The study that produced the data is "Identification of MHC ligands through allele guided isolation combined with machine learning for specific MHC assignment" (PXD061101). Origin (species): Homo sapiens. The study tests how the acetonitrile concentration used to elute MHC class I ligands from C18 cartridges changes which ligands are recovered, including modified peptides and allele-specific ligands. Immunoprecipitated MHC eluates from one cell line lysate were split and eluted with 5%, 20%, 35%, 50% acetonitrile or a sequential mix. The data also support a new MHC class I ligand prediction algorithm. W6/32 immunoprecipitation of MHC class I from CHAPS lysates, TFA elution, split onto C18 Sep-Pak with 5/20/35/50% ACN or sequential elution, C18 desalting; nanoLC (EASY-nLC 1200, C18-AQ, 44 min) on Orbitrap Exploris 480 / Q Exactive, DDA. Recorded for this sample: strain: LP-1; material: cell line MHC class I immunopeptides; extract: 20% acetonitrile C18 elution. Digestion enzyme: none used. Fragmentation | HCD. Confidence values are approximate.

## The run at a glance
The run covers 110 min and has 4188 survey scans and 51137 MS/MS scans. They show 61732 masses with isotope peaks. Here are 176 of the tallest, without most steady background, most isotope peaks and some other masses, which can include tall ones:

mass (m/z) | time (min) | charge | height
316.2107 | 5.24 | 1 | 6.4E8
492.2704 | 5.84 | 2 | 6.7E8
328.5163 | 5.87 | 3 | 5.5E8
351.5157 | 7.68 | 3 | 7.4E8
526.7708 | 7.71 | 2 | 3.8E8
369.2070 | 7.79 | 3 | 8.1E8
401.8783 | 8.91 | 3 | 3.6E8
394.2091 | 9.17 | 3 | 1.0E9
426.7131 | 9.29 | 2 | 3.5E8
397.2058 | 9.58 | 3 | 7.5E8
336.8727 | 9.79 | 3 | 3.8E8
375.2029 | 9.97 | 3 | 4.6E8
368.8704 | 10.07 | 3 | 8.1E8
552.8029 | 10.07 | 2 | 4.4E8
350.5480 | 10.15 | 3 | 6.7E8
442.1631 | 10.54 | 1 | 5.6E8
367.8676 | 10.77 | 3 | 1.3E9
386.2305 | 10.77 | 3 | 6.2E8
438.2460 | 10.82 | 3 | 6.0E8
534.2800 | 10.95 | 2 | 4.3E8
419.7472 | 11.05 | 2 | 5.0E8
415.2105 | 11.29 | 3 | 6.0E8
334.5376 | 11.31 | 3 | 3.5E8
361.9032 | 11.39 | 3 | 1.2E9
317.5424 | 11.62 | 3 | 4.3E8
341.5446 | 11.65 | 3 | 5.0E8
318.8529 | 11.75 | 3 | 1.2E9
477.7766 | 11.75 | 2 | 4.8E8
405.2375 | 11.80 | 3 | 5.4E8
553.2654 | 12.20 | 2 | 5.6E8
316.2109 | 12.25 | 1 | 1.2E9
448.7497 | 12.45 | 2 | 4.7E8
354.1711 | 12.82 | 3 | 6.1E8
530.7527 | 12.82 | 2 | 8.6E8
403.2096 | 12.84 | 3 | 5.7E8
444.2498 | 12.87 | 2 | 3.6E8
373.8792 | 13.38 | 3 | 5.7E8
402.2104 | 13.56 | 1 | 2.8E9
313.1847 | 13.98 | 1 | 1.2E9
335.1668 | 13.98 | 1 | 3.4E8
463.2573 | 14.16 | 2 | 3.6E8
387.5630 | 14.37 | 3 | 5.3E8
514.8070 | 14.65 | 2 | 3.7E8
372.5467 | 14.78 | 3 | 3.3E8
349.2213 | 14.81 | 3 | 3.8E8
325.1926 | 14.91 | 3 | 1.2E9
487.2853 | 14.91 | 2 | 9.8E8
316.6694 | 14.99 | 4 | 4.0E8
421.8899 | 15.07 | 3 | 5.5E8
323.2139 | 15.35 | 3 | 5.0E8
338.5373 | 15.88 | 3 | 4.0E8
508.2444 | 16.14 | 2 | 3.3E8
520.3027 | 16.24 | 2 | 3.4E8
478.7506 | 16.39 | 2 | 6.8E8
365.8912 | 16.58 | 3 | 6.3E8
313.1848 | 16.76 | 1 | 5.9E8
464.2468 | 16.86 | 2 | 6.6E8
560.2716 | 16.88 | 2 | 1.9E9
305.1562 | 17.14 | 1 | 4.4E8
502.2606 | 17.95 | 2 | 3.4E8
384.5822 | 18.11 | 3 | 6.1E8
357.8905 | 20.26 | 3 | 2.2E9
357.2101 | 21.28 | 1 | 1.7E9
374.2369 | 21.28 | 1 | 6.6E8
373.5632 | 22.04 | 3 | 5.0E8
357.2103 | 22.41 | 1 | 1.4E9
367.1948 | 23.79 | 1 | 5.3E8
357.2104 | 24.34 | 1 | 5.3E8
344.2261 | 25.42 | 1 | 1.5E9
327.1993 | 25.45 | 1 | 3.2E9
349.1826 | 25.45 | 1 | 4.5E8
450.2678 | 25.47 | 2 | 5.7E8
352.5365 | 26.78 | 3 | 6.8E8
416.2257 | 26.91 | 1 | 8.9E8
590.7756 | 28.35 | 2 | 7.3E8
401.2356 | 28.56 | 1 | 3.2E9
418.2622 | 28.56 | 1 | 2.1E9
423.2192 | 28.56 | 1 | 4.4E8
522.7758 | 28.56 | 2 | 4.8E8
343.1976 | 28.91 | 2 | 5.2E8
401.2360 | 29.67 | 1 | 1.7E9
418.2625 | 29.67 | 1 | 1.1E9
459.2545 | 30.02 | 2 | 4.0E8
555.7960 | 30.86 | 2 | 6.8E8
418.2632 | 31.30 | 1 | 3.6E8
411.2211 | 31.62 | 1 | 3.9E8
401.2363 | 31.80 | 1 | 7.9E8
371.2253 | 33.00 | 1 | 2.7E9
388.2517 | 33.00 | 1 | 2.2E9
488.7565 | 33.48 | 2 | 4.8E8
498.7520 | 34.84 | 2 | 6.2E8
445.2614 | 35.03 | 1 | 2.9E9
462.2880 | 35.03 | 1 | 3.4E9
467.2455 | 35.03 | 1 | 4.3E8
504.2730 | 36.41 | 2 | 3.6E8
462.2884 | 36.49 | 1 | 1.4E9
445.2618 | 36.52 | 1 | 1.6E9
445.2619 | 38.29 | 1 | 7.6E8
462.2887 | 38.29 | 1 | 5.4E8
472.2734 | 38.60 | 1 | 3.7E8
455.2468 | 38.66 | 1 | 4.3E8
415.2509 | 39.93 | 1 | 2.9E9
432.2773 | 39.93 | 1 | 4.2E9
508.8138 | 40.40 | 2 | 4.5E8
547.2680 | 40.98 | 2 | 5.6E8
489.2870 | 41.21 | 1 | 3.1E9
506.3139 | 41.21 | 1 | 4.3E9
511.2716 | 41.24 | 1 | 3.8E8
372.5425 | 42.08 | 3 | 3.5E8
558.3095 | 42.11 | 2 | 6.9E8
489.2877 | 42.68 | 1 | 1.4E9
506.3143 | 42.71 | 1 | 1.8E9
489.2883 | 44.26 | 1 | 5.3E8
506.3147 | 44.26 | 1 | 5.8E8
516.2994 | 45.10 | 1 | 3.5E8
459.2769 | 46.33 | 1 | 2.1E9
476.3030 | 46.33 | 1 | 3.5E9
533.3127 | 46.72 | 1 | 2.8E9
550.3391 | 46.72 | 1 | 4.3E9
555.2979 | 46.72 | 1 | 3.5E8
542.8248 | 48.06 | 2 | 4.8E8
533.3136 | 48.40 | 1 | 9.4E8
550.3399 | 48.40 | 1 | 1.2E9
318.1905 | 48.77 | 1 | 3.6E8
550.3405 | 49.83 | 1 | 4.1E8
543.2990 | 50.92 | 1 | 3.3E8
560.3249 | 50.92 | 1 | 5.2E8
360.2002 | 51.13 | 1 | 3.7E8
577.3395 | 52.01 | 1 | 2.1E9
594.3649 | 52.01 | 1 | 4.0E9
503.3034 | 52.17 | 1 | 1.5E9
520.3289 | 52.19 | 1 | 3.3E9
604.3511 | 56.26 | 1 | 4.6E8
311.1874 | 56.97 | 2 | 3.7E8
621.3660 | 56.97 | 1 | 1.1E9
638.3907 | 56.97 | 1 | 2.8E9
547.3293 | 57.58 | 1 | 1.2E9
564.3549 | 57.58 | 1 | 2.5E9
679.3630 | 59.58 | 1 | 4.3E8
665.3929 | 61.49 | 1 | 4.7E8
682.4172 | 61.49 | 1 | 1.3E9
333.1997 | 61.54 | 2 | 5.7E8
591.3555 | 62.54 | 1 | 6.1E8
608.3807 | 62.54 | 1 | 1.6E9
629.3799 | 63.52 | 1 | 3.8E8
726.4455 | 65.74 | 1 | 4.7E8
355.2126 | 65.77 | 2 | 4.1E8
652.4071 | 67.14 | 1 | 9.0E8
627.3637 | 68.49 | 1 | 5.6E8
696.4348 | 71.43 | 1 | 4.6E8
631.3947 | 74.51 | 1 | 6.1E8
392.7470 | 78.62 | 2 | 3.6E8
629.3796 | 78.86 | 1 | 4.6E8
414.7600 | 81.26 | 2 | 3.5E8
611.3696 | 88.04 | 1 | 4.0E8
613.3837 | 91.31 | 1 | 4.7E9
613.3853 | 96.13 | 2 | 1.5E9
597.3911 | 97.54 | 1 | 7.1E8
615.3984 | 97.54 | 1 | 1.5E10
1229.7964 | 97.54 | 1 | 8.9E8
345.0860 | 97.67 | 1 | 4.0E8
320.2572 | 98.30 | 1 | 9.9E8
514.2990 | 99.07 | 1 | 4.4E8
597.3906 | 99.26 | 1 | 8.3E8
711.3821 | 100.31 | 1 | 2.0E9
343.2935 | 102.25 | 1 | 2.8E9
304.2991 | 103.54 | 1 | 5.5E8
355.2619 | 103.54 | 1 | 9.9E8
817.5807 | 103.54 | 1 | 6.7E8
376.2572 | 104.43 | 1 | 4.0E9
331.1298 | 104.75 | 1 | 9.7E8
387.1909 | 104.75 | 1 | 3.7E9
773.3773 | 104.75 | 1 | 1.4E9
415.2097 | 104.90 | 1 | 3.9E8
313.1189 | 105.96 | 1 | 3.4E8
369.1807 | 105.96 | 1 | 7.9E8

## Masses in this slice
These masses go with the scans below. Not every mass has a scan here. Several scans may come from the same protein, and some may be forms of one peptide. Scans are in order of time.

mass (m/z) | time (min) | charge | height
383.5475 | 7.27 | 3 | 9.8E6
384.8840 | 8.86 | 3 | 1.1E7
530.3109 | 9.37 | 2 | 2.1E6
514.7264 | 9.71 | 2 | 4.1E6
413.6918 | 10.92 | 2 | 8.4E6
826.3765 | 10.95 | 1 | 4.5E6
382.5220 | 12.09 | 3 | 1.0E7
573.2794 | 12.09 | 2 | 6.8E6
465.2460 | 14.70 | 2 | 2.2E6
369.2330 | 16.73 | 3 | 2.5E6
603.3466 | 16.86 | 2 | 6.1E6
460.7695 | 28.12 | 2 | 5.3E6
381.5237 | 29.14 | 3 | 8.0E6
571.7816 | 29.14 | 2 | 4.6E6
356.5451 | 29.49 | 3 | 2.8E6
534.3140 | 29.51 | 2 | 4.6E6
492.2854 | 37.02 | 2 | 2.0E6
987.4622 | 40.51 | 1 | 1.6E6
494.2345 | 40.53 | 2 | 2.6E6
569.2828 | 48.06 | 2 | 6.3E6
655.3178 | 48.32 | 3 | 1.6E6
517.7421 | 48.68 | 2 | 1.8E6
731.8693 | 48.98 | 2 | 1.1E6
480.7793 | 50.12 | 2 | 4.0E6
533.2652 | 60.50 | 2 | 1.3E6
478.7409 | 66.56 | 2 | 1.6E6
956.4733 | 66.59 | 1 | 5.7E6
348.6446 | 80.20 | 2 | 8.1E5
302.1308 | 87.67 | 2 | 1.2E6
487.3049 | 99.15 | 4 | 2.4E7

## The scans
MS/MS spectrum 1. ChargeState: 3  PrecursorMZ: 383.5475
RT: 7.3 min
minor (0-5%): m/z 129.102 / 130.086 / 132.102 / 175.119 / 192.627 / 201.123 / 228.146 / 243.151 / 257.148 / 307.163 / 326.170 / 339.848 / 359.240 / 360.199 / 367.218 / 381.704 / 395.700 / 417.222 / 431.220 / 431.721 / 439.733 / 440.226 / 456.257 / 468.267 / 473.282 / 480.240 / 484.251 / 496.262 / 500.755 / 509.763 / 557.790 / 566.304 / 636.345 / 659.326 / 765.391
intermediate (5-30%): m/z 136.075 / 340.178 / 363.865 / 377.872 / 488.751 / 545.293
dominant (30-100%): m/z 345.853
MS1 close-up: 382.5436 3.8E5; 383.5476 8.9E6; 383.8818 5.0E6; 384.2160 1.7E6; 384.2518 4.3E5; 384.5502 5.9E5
Possible sequences:
#1 RAREYNARL [secure]
From: Nuclear factor NF-kappa-B p100 subunit (NFKB2, Q00653)
Annotation: 132.10 (y1), 359.24 (y3), 473.28 (y4), 636.35 (y5), 765.39 (y6), 228.15 (b2), 192.63 (b3^2), 257.15 (b4^2), 395.70 (b6^2), 431.22 (b7^2), 456.26 (y4-NH3), 367.22 (b3-NH3), 496.26 (b4-NH3), 659.33 (b5-NH3), 500.76 (b8-NH3^2), 377.87 (p-NH3^3), 136.08 (imm(Y))

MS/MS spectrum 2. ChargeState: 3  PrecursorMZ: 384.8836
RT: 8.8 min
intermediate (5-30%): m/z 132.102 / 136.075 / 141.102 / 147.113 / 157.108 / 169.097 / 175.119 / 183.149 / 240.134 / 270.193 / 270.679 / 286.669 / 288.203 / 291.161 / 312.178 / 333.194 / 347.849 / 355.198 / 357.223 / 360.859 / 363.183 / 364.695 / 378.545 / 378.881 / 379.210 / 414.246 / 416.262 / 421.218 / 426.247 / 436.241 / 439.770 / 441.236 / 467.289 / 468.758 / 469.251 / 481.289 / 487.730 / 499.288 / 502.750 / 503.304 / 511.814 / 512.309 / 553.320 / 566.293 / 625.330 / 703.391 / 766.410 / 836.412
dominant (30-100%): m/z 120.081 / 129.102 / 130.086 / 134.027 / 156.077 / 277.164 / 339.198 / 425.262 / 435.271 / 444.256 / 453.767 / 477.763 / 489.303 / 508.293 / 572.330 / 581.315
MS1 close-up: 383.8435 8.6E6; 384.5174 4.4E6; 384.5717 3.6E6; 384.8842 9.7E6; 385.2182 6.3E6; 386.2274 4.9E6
Possible sequences:
#1 RLSSHFIRH [secure]
From: Zinc finger protein 771 (ZNF771, Q7L3S4)
Annotation: 156.08 (y1), 312.18 (y2), 425.26 (y3), 572.33 (y4), 286.67 (y4^2), 355.20 (y5^2), 270.19 (b2), 357.22 (b3), 444.26 (b4), 581.32 (b5), 291.16 (b5^2), 364.70 (b6^2), 499.29 (b8^2), 426.25 (b4-H2O), 416.26 (a4), 553.32 (a5), 378.88 (p-H2O^3), 379.21 (p-NH3^3), 120.08 (imm(F))

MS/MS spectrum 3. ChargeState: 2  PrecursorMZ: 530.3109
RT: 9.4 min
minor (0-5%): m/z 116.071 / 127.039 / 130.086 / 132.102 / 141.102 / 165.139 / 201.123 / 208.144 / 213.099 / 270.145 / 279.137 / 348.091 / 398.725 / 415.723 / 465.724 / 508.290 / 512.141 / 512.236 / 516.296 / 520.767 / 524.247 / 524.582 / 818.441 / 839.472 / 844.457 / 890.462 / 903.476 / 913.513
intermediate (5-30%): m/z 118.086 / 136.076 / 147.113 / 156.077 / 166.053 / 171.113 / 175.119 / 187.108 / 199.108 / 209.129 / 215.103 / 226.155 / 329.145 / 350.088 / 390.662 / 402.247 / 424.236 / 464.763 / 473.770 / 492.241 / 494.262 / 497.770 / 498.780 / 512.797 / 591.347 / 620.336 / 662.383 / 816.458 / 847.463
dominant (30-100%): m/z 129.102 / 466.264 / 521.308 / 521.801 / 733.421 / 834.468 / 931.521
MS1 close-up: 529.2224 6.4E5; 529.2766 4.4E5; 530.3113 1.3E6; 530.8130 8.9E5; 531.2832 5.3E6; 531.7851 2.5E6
Possible sequences:
#1 KPTAATRTTL [secure]
From: Leukocyte receptor cluster member 9 (LENG9, Q96B70)
Annotation: 132.10 (y1), 591.35 (y5), 662.38 (y6), 733.42 (y7), 834.47 (y8), 931.52 (y9), 466.26 (y9^2), 226.16 (b2), 464.76 (b9^2), 816.46 (y8-H2O), 913.51 (y9-H2O), 208.14 (b2-H2O), 209.13 (b2-NH3), 521.31 (p-H2O^2), 521.80 (p-NH3^2), 171.11 (int. PT-CO), 199.11 (int. PT), 270.15 (int. PTA)
Likely interfering peptide: DVNIKSTER, 2+, precursor 531.28. Ions: 175.12 (y1), 215.10 (b2), 329.15 (b3), 492.24 (y4), 620.34 (y5), 847.46 (y7)

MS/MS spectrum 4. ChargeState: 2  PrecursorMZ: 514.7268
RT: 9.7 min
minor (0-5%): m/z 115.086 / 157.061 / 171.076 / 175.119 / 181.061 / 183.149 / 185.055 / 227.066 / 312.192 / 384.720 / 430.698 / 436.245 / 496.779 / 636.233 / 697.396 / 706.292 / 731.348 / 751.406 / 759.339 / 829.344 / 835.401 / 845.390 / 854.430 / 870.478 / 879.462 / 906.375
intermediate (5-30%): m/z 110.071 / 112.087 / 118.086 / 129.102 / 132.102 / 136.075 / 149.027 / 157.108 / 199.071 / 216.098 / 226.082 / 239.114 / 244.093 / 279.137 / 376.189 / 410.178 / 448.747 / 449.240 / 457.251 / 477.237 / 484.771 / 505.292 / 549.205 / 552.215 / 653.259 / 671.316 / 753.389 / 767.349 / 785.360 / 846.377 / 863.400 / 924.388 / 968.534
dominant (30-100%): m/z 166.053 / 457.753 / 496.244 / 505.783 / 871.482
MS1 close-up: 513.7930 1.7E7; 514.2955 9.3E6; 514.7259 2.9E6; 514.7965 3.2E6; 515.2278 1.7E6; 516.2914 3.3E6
Possible sequences:
#1 NENGHTPLM(+15.99) [secure]
From: Ankyrin repeat and KH domain-containing protein 1 (ANKHD1, Q8IWZ3) (or a close relative)
Annotation: 166.05 (y1), 279.14 (y2), 376.19 (y3), 477.24 (y4), 671.32 (y6), 785.36 (y7), 244.09 (b2), 552.22 (b5), 653.26 (b6), 863.40 (b8), 312.19 (y3-CH4SO), 767.35 (y7-H2O), 226.08 (b2-H2O), 227.07 (b2-NH3), 636.23 (b6-NH3), 845.39 (b8-H2O), 846.38 (b8-NH3), 216.10 (a2), 835.40 (a8), 410.18 (int. NGHT), 110.07 (imm(H))

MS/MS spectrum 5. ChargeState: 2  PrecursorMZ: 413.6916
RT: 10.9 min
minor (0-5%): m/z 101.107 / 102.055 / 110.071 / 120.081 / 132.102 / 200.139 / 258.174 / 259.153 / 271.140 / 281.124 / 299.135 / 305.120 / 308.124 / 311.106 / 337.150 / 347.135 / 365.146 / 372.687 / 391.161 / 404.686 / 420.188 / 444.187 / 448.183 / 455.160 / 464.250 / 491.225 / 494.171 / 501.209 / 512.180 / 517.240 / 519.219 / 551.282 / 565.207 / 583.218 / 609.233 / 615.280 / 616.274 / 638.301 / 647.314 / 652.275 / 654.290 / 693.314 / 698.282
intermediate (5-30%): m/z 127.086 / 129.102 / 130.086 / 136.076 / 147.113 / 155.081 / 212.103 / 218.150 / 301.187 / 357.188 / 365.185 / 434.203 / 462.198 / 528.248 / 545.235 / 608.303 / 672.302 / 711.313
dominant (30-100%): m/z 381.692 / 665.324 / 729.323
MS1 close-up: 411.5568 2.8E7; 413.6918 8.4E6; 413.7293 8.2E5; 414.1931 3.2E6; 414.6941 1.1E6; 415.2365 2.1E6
Possible sequences:
#1 PGGSYM(+15.99)AK [secure]
From: HLA class II histocompatibility antigen, DR beta 5 chain (HLA-DRB5, Q30154)
Annotation: 147.11 (y1), 218.15 (y2), 365.19 (y3), 528.25 (y4), 615.28 (y5), 672.30 (y6), 729.32 (y7), 155.08 (b2), 212.10 (b3), 299.14 (b4), 462.20 (b5), 609.23 (b6), 129.10 (y1-H2O), 130.09 (y1-NH3), 200.14 (y2-H2O), 301.19 (y3-CH4SO), 464.25 (y4-CH4SO), 551.28 (y5-CH4SO), 608.30 (y6-CH4SO), 654.29 (y6-H2O), 665.32 (y7-CH4SO), 711.31 (y7-H2O), 281.12 (b4-H2O), 444.19 (b5-H2O), 545.24 (b6-CH4SO), 616.27 (b7-CH4SO), 127.09 (a2), 271.14 (a4), 434.20 (a5), 381.69 (p-CH4SO^2), 404.69 (p-H2O^2), 308.12 (int. GSY), 311.11 (int. YM(+15.99)), 365.15 (int. GGSY), 455.16 (int. GSYM(+15.99)), 101.11 (imm(K)), 136.08 (imm(Y))

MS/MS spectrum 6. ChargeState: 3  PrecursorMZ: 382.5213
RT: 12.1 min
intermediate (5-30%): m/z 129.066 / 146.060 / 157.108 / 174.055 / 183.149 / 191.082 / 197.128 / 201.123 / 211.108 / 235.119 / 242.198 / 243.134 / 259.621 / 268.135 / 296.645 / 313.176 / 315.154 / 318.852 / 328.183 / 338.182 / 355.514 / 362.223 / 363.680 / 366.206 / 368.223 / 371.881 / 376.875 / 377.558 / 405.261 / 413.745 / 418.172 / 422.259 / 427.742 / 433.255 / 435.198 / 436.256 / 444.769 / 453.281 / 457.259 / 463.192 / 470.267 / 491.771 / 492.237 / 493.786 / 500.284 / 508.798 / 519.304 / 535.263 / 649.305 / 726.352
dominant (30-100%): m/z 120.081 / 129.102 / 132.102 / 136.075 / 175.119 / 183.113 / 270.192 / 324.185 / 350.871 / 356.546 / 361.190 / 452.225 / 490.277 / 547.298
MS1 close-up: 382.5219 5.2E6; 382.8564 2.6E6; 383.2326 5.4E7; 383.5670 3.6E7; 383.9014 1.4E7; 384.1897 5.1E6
Possible sequences:
#1 RLYGGM(+15.99)NYR [secure]
From: Kelch-like protein 20 (KLHL20, Q9Y2M5)
Annotation: 175.12 (y1), 338.18 (y2), 452.23 (y3), 270.19 (b2), 433.26 (b3), 490.28 (b4), 547.30 (b5), 157.11 (y1-H2O), 435.20 (y3-NH3), 535.26 (y4-CH4SO), 649.31 (y6-CH4SO), 242.20 (a2), 405.26 (a3), 519.30 (a5), 361.19 (p-CH4SO^3), 136.08 (imm(Y))

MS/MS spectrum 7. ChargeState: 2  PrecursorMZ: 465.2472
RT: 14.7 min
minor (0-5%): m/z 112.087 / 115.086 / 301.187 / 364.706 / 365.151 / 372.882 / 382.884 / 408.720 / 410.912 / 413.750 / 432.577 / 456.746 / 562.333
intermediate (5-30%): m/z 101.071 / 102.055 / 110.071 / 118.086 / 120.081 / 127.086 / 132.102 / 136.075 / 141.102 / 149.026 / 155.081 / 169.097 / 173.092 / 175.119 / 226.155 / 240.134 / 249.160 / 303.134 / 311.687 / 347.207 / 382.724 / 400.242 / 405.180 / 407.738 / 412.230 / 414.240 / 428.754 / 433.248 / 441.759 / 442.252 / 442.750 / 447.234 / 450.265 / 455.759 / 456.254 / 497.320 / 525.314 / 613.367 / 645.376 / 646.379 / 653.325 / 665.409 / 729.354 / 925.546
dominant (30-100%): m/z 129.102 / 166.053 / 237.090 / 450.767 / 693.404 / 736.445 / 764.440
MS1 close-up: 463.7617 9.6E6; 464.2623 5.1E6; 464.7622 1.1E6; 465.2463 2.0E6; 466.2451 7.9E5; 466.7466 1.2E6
Possible sequences:
#1 APRSLPAAM(+15.99) [secure]
From: Protein Bop (RTL10, Q7L3V2)
Annotation: 166.05 (y1), 237.09 (y2), 405.18 (y4), 169.10 (b2), 412.23 (b4), 525.31 (b5), 311.69 (b6^2), 693.40 (b7), 347.21 (b7^2), 764.44 (b8), 382.72 (b8^2), 102.06 (y1-CH4SO), 173.09 (y2-CH4SO), 141.10 (a2), 497.32 (a5), 665.41 (a7), 736.45 (a8), 433.25 (p-CH4SO^2), 240.13 (int. PAA), 112.09 (imm(R-NH3))

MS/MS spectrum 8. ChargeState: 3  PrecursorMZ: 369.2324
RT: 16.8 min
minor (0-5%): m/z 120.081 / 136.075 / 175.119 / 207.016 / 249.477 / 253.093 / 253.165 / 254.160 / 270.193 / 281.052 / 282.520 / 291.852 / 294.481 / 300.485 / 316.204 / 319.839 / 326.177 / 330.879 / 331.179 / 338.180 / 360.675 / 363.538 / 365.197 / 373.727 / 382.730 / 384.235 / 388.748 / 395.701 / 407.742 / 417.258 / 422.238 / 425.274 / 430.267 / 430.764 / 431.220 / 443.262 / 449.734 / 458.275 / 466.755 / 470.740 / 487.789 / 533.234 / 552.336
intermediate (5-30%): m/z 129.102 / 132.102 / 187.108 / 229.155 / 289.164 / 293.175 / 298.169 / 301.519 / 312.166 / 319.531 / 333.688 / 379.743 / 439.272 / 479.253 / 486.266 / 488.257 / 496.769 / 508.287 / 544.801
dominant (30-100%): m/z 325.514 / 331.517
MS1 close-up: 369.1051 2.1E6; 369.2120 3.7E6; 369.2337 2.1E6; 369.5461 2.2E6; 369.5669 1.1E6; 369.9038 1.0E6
Possible sequences:
#1 IRHQKLTPL [probable]
From: BRCA2-interacting transcriptional repressor EMSY (EMSY, Q7Z589)
Annotation: 132.10 (y1), 229.16 (y2), 270.19 (b2), 388.75 (b6^2), 439.27 (b7^2), 425.27 (y4-H2O), 253.17 (b2-NH3), 379.74 (b6-H2O^2), 430.27 (b7-H2O^2)

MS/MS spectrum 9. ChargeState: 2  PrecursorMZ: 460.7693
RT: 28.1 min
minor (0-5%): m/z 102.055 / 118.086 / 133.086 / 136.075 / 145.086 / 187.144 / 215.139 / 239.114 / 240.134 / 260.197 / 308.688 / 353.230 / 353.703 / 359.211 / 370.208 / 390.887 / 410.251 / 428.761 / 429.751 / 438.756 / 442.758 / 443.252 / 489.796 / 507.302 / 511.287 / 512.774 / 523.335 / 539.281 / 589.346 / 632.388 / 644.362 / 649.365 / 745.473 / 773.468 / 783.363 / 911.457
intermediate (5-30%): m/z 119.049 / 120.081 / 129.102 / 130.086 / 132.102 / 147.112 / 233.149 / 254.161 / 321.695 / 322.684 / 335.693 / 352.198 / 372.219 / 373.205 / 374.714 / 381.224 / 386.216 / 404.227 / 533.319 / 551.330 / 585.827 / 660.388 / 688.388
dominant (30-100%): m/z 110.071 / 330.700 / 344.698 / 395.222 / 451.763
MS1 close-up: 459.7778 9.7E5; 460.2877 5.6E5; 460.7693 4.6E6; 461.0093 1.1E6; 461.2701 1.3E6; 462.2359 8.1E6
Possible sequences:
#1 PRVPTHTL [secure]
From: Ankyrin repeat and KH domain-containing protein 1 (ANKHD1, Q8IWZ3)
Annotation: 132.10 (y1), 233.15 (y2), 370.21 (y3), 254.16 (b2), 353.23 (b3), 551.33 (b5), 688.39 (b6), 344.70 (b6^2), 395.22 (b7^2), 215.14 (y2-H2O), 352.20 (y3-H2O), 649.37 (y6-H2O), 533.32 (b5-H2O), 335.69 (b6-H2O^2), 386.22 (b7-H2O^2), 523.34 (a5), 451.76 (p-H2O^2), 239.11 (int. TH), 110.07 (imm(H))

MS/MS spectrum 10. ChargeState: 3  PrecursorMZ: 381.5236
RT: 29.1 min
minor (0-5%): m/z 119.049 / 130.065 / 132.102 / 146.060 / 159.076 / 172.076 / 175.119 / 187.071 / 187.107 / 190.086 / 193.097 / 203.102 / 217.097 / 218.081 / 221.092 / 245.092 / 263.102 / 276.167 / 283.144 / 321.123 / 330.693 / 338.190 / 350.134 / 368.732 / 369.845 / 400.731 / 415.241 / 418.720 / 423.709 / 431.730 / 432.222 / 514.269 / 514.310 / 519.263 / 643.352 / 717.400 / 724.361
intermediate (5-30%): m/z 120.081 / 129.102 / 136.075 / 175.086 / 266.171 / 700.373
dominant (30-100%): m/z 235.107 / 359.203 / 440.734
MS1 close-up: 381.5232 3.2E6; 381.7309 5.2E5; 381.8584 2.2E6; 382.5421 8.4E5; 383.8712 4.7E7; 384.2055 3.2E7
Possible sequences:
#1 DFYGEVRTR [secure]
From: Phosphatidylinositol 3,4,5-trisphosphate 3-phosphatase and dual-specificity protein phosphatase PTEN (PTEN, P60484)
Annotation: 175.12 (y1), 276.17 (y2), 266.17 (y4^2), 330.69 (y5^2), 717.40 (y6), 359.20 (y6^2), 440.73 (y7^2), 514.27 (y8^2), 263.10 (b2), 415.24 (y3-NH3), 514.31 (y4-NH3), 643.35 (y5-NH3), 700.37 (y6-NH3), 431.73 (y7-H2O^2), 432.22 (y7-NH3^2), 245.09 (b2-H2O), 235.11 (a2), 159.08 (int. GE-CO), 187.07 (int. GE), 193.10 (int. YG-CO), 221.09 (int. YG), 350.13 (int. YGE), 120.08 (imm(F)), 136.08 (imm(Y))

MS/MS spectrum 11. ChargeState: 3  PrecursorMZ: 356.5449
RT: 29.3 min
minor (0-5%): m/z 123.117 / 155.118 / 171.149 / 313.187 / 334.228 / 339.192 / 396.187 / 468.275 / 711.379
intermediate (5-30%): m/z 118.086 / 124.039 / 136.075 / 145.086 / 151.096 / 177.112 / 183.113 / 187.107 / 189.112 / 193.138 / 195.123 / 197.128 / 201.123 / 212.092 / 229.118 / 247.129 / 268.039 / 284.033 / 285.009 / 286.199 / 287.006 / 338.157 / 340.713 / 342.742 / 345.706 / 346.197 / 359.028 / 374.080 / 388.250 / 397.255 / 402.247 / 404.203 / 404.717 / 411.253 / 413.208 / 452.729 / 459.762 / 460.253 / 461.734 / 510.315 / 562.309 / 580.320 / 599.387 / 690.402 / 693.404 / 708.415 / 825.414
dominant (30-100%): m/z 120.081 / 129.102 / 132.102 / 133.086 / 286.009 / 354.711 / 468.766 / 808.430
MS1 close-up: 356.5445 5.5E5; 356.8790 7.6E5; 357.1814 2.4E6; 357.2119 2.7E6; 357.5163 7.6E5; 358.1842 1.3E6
Possible sequences:
#1 KPRQPTIDL [secure]
From: BRCA2-interacting transcriptional repressor EMSY (EMSY, Q7Z589)
Annotation: 132.10 (y1), 247.13 (y2), 510.32 (b4), 708.42 (b6), 354.71 (b6^2), 411.25 (b7^2), 468.77 (b8^2), 229.12 (y2-H2O), 690.40 (b6-H2O), 345.71 (b6-H2O^2), 346.20 (b6-NH3^2), 402.25 (b7-H2O^2), 459.76 (b8-H2O^2), 460.25 (b8-NH3^2), 580.32 (int. PRQPT), 693.40 (int. PRQPTI)

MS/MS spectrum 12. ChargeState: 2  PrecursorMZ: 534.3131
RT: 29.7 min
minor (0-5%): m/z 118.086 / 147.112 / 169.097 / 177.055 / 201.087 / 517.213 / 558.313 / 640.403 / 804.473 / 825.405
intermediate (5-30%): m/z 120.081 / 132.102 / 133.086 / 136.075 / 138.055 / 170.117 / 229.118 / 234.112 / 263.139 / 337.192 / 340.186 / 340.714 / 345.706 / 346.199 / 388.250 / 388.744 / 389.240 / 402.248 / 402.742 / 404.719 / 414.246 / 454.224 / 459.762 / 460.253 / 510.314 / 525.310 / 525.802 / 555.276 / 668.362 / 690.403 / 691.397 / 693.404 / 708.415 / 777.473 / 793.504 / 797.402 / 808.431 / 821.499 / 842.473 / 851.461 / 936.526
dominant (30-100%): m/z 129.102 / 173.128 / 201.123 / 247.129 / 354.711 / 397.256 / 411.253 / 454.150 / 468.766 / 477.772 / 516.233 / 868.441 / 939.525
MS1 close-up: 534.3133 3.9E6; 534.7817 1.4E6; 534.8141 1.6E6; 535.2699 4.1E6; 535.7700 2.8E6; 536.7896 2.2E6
The same neutral mass as scan 11, in a different charge state and at about the same time. Recurring here: scan 11's b4, b6, b6^2, b7^2, b8^2, y1 and y2.
Possible sequences:
#1 KPRQPTIDL [secure]
From: BRCA2-interacting transcriptional repressor EMSY (EMSY, Q7Z589)
Annotation: 132.10 (y1), 247.13 (y2), 558.31 (y5), 842.47 (y7), 939.53 (y8), 510.31 (b4), 708.42 (b6), 354.71 (b6^2), 821.50 (b7), 411.25 (b7^2), 936.53 (b8), 468.77 (b8^2), 229.12 (y2-H2O), 668.36 (y6-H2O), 690.40 (b6-H2O), 345.71 (b6-H2O^2), 346.20 (b6-NH3^2), 804.47 (b7-NH3), 402.25 (b7-H2O^2), 402.74 (b7-NH3^2), 459.76 (b8-H2O^2), 460.25 (b8-NH3^2), 793.50 (a7), 525.31 (p-H2O^2), 525.80 (p-NH3^2), 693.40 (int. PRQPTI)

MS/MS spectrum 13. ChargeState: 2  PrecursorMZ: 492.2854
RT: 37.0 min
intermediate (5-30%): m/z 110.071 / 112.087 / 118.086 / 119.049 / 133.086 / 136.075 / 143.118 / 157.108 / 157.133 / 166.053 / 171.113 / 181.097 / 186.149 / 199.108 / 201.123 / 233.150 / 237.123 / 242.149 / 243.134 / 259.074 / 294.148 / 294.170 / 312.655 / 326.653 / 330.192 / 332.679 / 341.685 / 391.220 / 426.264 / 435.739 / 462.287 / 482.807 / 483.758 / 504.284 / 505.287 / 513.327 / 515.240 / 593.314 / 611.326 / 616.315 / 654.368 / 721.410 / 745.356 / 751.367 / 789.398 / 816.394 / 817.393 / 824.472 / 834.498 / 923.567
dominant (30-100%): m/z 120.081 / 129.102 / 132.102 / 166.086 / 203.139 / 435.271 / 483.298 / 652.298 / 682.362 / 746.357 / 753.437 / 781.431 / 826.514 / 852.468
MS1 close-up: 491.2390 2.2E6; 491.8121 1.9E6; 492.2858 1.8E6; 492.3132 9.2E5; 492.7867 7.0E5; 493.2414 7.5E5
Possible sequences:
#1 RPNGVSAVAL [probable]
From: Splicing factor C9orf78 (C9orf78, Q9NZ63)
Annotation: 132.10 (y1), 203.14 (y2), 611.33 (b6), 682.36 (b7), 341.69 (b7^2), 781.43 (b8), 391.22 (b8^2), 852.47 (b9), 593.31 (b6-H2O), 332.68 (b7-H2O^2), 654.37 (a7), 753.44 (a8), 824.47 (a9), 242.15 (int. AVA), 112.09 (imm(R-NH3))

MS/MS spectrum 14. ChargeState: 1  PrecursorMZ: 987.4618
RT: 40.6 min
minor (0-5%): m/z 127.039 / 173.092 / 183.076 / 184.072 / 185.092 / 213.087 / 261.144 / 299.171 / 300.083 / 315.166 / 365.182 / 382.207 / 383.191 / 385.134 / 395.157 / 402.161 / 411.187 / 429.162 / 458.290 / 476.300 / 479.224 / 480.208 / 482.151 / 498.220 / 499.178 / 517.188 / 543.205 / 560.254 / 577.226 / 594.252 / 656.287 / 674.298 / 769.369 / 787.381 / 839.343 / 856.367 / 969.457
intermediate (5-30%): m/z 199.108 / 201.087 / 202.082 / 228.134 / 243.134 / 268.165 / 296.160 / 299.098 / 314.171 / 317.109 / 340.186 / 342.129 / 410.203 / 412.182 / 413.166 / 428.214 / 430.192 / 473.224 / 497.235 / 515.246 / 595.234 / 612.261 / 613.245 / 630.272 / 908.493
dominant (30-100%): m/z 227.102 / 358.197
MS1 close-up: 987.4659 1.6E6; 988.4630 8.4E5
Possible sequences:
#1 EAINSDPEL [secure]
From: Spindle and kinetochore-associated protein 3 (SKA3, Q8IX90)
Annotation: 261.14 (y2), 358.20 (y3), 473.22 (y4), 560.25 (y5), 674.30 (y6), 787.38 (y7), 201.09 (b2), 314.17 (b3), 428.21 (b4), 515.25 (b5), 630.27 (b6), 856.37 (b8), 243.13 (y2-H2O), 340.19 (y3-H2O), 656.29 (y6-H2O), 769.37 (y7-H2O), 410.20 (b4-H2O), 411.19 (b4-NH3), 497.24 (b5-H2O), 498.22 (b5-NH3), 612.26 (b6-H2O), 613.25 (b6-NH3), 839.34 (b8-NH3), 173.09 (a2), 969.46 (p-H2O), 184.07 (int. NS-H2O), 185.09 (int. DP-CO), 199.11 (int. PE-CO), 202.08 (int. NS), 213.09 (int. DP), 227.10 (int. PE), 228.13 (int. IN), 299.10 (int. NSD-H2O), 299.17 (int. AIN), 315.17 (int. INS), 317.11 (int. NSD), 342.13 (int. DPE), 429.16 (int. SDPE), 430.19 (int. INSD)

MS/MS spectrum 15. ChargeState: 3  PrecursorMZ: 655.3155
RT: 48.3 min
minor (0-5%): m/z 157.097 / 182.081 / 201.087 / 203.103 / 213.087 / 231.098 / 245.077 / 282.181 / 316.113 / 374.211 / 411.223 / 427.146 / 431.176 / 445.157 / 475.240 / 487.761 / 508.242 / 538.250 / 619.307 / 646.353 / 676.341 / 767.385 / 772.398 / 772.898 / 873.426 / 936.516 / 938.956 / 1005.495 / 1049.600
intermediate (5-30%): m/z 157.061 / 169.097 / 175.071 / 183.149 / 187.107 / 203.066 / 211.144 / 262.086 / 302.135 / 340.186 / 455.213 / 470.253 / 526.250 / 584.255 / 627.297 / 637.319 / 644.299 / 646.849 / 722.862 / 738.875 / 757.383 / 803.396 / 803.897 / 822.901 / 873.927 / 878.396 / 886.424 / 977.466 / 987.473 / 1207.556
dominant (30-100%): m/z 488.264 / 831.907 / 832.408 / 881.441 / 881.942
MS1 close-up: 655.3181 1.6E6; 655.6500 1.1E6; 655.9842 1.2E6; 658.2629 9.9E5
Possible sequences:
#1 SDVGEYRAVTELGRPDAE [secure]
From: HLA class II histocompatibility antigen, DR beta 5 chain (HLA-DRB5, Q30154)
Annotation: 431.18 (y4), 644.30 (y6), 757.38 (y7), 886.42 (y8), 987.47 (y9), 738.88 (y13^2), 803.40 (y14^2), 831.91 (y15^2), 881.44 (y16^2), 938.96 (y17^2), 203.07 (b2), 302.14 (b3), 878.40 (b8), 977.47 (b9), 1207.56 (b11), 767.39 (b14^2), 873.43 (b16^2), 201.09 (y2-H2O), 316.11 (y3-H2O), 822.90 (y15-H2O^2), 175.07 (a2), 157.10 (int. VG), 203.10 (int. TE-CO), 213.09 (int. PD), 231.10 (int. TE), 803.90 (y14^2+i), 832.41 (y15^2+i), 873.93 (b16^2+i), 881.94 (y16^2+i)

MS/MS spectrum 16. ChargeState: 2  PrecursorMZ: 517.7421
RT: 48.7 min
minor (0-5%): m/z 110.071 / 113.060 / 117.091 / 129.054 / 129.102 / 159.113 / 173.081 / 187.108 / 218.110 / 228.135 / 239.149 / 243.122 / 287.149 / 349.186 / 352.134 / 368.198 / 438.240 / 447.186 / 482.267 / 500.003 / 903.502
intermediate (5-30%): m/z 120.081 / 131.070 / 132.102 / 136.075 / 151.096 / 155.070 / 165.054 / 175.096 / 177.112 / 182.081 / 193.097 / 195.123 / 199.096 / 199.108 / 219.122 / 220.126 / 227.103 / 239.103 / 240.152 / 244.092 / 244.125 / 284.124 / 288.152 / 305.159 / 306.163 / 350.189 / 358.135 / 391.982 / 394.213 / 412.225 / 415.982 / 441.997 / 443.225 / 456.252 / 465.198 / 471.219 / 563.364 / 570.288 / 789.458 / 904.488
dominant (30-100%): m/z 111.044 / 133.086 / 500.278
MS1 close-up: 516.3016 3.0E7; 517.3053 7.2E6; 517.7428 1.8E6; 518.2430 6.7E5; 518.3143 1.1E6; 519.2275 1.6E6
Possible sequences:
#1 NENIVPEGY [secure]
From: Intermembrane lipid transfer protein VPS13A (VPS13A, Q96RL7)
Annotation: 182.08 (y1), 239.10 (y2), 465.20 (y4), 244.09 (b2), 358.14 (b3), 471.22 (b4), 570.29 (b5), 447.19 (y4-H2O), 443.23 (a4), 136.08 (imm(Y))

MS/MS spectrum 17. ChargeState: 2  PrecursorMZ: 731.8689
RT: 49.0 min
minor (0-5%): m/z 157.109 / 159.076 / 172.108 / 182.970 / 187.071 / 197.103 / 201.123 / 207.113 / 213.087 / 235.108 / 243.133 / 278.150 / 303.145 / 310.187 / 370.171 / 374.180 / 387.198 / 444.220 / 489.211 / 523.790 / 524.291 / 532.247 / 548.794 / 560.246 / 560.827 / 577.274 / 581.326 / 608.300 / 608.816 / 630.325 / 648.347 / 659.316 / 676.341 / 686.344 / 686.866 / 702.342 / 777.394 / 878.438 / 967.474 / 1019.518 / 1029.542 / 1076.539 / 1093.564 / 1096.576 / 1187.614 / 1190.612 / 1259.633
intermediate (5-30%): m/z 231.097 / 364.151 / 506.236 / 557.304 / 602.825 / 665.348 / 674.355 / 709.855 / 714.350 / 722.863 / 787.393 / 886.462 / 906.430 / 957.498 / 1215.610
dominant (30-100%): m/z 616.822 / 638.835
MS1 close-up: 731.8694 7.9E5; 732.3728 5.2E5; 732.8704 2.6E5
Possible sequences:
#1 GEYRAVTELGRPD [secure]
From: HLA class II histocompatibility antigen, DR beta 5 chain (HLA-DRB5, Q30154)
Annotation: 231.10 (y2), 387.20 (y3), 444.22 (y4), 557.30 (y5), 686.34 (y6), 787.39 (y7), 886.46 (y8), 957.50 (y9), 638.84 (y11^2), 187.07 (b2), 506.24 (b4), 577.27 (b5), 676.34 (b6), 777.39 (b7), 906.43 (b8), 1019.52 (b9), 1076.54 (b10), 616.82 (b11^2), 665.35 (b12^2), 213.09 (y2-H2O), 370.17 (y3-NH3), 1096.58 (y10-NH3), 548.79 (y10-NH3^2), 1259.63 (y11-NH3), 630.33 (y11-NH3^2), 489.21 (b4-NH3), 560.25 (b5-NH3), 659.32 (b6-NH3), 1215.61 (b11-NH3), 159.08 (a2), 648.35 (a6), 878.44 (a8), 722.86 (p-H2O^2), 201.12 (int. VT), 243.13 (int. EL)

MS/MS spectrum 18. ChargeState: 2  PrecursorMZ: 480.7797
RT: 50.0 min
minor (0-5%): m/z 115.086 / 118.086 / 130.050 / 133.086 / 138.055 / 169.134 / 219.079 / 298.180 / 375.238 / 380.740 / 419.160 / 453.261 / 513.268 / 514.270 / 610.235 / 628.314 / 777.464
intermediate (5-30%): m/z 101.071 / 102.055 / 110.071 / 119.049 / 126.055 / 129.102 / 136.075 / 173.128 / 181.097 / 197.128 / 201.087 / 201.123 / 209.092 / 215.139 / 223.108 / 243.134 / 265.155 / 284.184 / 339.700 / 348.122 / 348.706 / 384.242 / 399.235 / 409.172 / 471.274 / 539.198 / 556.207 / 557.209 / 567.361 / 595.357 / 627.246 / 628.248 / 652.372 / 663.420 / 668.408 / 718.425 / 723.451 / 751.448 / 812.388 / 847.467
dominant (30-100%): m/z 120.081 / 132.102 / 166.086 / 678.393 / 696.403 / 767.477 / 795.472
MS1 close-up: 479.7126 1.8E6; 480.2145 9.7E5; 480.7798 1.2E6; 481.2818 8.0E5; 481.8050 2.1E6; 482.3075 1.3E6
Possible sequences:
#1 IERPVTVF [secure]
From: Nuclear factor NF-kappa-B p100 subunit (NFKB2, Q00653)
Annotation: 166.09 (y1), 265.16 (y2), 718.43 (y6), 847.47 (y7), 243.13 (b2), 399.24 (b3), 595.36 (b5), 298.18 (b5^2), 696.40 (b6), 348.71 (b6^2), 795.47 (b7), 678.39 (b6-H2O), 339.70 (b6-H2O^2), 777.46 (b7-H2O), 215.14 (a2), 567.36 (a5), 668.41 (a6), 767.48 (a7), 169.13 (int. PV-CO), 173.13 (int. VT-CO), 197.13 (int. PV), 201.12 (int. VT), 102.06 (imm(E)), 120.08 (imm(F))

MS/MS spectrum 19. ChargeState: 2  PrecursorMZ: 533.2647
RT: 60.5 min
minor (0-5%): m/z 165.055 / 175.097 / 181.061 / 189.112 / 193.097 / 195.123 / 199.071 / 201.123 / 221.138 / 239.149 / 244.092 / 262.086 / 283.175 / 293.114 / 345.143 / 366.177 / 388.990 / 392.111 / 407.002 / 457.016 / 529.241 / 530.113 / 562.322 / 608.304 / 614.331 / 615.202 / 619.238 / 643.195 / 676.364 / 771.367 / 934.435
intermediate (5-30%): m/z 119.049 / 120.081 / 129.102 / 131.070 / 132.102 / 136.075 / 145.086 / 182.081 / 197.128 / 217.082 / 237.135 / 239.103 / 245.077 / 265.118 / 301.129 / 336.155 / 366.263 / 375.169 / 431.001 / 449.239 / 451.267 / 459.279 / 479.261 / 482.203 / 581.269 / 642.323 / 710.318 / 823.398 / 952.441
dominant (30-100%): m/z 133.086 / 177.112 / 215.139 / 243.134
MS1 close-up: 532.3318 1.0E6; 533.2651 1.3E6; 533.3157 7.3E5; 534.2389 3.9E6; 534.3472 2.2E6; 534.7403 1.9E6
Possible sequences:
#1 LELEVHYY [secure]
From: Intermembrane lipid transfer protein VPS13A (VPS13A, Q96RL7)
Annotation: 182.08 (y1), 345.14 (y2), 482.20 (y3), 581.27 (y4), 710.32 (y5), 823.40 (y6), 952.44 (y7), 243.13 (b2), 934.44 (y7-H2O), 215.14 (a2), 366.18 (int. EVH), 479.26 (int. LEVH), 529.24 (int. EVHY), 136.08 (imm(Y))

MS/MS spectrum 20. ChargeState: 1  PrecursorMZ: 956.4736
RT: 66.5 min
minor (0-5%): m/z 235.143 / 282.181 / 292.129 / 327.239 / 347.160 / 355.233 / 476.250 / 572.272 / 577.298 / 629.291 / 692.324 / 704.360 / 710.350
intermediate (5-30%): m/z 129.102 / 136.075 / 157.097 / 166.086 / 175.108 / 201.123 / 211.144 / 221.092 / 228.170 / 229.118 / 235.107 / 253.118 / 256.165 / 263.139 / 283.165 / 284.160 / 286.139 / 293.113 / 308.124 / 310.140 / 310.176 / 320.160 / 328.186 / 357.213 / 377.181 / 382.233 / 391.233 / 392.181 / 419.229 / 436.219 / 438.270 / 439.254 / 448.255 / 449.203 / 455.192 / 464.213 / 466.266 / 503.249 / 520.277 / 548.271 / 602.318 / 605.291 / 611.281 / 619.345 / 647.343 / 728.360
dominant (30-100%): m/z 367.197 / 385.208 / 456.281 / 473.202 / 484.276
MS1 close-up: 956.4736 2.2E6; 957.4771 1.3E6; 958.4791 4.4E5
Possible sequences:
#1 EVVGVYGSF [secure]
From: Diacylglycerol kinase epsilon (DGKE, P52429)
Annotation: 166.09 (y1), 253.12 (y2), 310.14 (y3), 473.20 (y4), 572.27 (y5), 629.29 (y6), 728.36 (y7), 229.12 (b2), 328.19 (b3), 385.21 (b4), 484.28 (b5), 647.34 (b6), 704.36 (b7), 235.11 (y2-H2O), 292.13 (y3-H2O), 455.19 (y4-H2O), 611.28 (y6-H2O), 710.35 (y7-H2O), 367.20 (b4-H2O), 466.27 (b5-H2O), 201.12 (a2), 357.21 (a4), 456.28 (a5), 619.35 (a6), 129.10 (int. VG-CO), 157.10 (int. VG), 221.09 (int. YG), 235.14 (int. VY-CO), 256.17 (int. VVG), 263.14 (int. VY), 308.12 (int. YGS), 320.16 (int. GVY), 355.23 (int. VVGV), 377.18 (int. GVYG), 419.23 (int. VGVY), 136.08 (imm(Y))

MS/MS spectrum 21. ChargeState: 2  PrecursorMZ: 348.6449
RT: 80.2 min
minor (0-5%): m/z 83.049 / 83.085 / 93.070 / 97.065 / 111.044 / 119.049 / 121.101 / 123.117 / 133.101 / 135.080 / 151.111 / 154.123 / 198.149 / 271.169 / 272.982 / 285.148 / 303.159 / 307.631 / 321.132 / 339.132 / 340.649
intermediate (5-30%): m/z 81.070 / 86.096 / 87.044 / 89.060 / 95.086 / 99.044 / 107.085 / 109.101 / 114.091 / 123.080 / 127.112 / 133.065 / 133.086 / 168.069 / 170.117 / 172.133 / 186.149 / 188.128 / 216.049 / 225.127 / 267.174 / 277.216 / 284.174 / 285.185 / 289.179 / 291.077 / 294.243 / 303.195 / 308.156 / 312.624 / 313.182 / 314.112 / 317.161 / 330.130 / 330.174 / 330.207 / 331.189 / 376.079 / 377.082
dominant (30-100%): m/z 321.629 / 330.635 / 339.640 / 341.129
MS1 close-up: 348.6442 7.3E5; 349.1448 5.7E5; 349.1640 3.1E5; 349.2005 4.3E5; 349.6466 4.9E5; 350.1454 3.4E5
Possible sequences: not identified

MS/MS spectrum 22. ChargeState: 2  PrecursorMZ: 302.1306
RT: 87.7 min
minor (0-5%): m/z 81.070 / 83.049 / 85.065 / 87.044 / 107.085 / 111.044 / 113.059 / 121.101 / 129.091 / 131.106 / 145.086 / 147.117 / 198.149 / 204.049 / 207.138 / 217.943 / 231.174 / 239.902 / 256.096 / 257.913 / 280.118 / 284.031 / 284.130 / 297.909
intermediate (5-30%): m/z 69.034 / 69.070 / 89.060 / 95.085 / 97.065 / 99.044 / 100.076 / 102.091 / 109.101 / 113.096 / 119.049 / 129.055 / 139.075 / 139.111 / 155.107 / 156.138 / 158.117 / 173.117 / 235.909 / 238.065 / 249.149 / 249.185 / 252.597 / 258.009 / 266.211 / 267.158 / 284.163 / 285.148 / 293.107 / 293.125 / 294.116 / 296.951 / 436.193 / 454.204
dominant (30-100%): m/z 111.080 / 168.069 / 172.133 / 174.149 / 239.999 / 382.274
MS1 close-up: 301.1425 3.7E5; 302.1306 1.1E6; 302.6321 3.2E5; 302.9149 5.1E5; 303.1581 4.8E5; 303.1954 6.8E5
Possible sequences: no reliable match

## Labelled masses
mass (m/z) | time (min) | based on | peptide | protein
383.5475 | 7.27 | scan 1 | RAREYNARL | NFKB2
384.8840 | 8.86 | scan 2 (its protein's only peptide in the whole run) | RLSSHFIRH | ZNF771 (rests on one peptide)
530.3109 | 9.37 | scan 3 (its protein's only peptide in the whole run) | KPTAATRTTL | LENG9 (rests on one peptide)
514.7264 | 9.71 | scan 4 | NENGHTPLM(+15.99) | ANKHD1 (or a close relative)
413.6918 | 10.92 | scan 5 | PGGSYM(+15.99)AK | HLA-DRB5
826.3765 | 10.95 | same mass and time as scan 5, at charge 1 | PGGSYM(+15.99)AK | HLA-DRB5
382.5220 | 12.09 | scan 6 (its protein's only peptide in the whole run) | RLYGGM(+15.99)NYR | KLHL20 (rests on one peptide)
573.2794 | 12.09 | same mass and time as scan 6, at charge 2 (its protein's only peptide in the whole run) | RLYGGM(+15.99)NYR | KLHL20 (rests on one peptide)
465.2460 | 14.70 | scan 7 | APRSLPAAM(+15.99) | RTL10
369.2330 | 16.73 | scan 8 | IRHQKLTPL | EMSY
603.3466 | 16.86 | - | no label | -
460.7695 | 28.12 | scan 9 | PRVPTHTL | ANKHD1
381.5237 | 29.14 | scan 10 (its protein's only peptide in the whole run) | DFYGEVRTR | PTEN (rests on one peptide)
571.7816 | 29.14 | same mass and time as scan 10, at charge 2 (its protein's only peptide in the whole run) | DFYGEVRTR | PTEN (rests on one peptide)
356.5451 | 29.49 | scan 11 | KPRQPTIDL | EMSY
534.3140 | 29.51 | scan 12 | KPRQPTIDL | EMSY
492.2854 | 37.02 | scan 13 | RPNGVSAVAL | C9orf78
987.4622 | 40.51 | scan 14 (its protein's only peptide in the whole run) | EAINSDPEL | SKA3 (rests on one peptide)
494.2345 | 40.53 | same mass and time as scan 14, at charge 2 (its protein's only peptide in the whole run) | EAINSDPEL | SKA3 (rests on one peptide)
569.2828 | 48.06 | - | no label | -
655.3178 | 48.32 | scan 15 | SDVGEYRAVTELGRPDAE | HLA-DRB5
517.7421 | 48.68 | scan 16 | NENIVPEGY | VPS13A
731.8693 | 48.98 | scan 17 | GEYRAVTELGRPD | HLA-DRB5
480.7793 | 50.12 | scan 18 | IERPVTVF | NFKB2
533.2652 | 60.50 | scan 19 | LELEVHYY | VPS13A
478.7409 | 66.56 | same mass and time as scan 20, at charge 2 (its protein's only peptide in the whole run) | EVVGVYGSF | DGKE (rests on one peptide)
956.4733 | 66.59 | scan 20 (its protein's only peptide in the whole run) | EVVGVYGSF | DGKE (rests on one peptide)
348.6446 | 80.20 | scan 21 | no label | -
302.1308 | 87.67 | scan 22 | no label | -
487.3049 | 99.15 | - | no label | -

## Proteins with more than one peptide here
- Scans 1 and 18: 2 peptides of Nuclear factor NF-kappa-B p100 subunit (NFKB2, Q00653). These scans cover residues 299-306 and 442-450 of its 900 residues.
- Scans 4 and 9: 2 peptides of Ankyrin repeat and KH domain-containing protein 1 (ANKHD1, Q8IWZ3). These scans cover residues 335-343 and 716-723 of its 2542 residues. 1 of the peptides could also come from a close relative.
- Scans 5, 15 and 17: 3 peptides of HLA class II histocompatibility antigen, DR beta 5 chain (HLA-DRB5, Q30154). These scans cover residues 7-14 and 71-88 of its 266 residues.
- Scans 8, 11 and 12: 2 peptides of BRCA2-interacting transcriptional repressor EMSY (EMSY, Q7Z589). These scans cover residues 794-802 and 999-1007 of its 1322 residues.
- Scans 16 and 19: 2 peptides of Intermembrane lipid transfer protein VPS13A (VPS13A, Q96RL7). These scans cover residues 241-249 and 1768-1775 of its 3174 residues.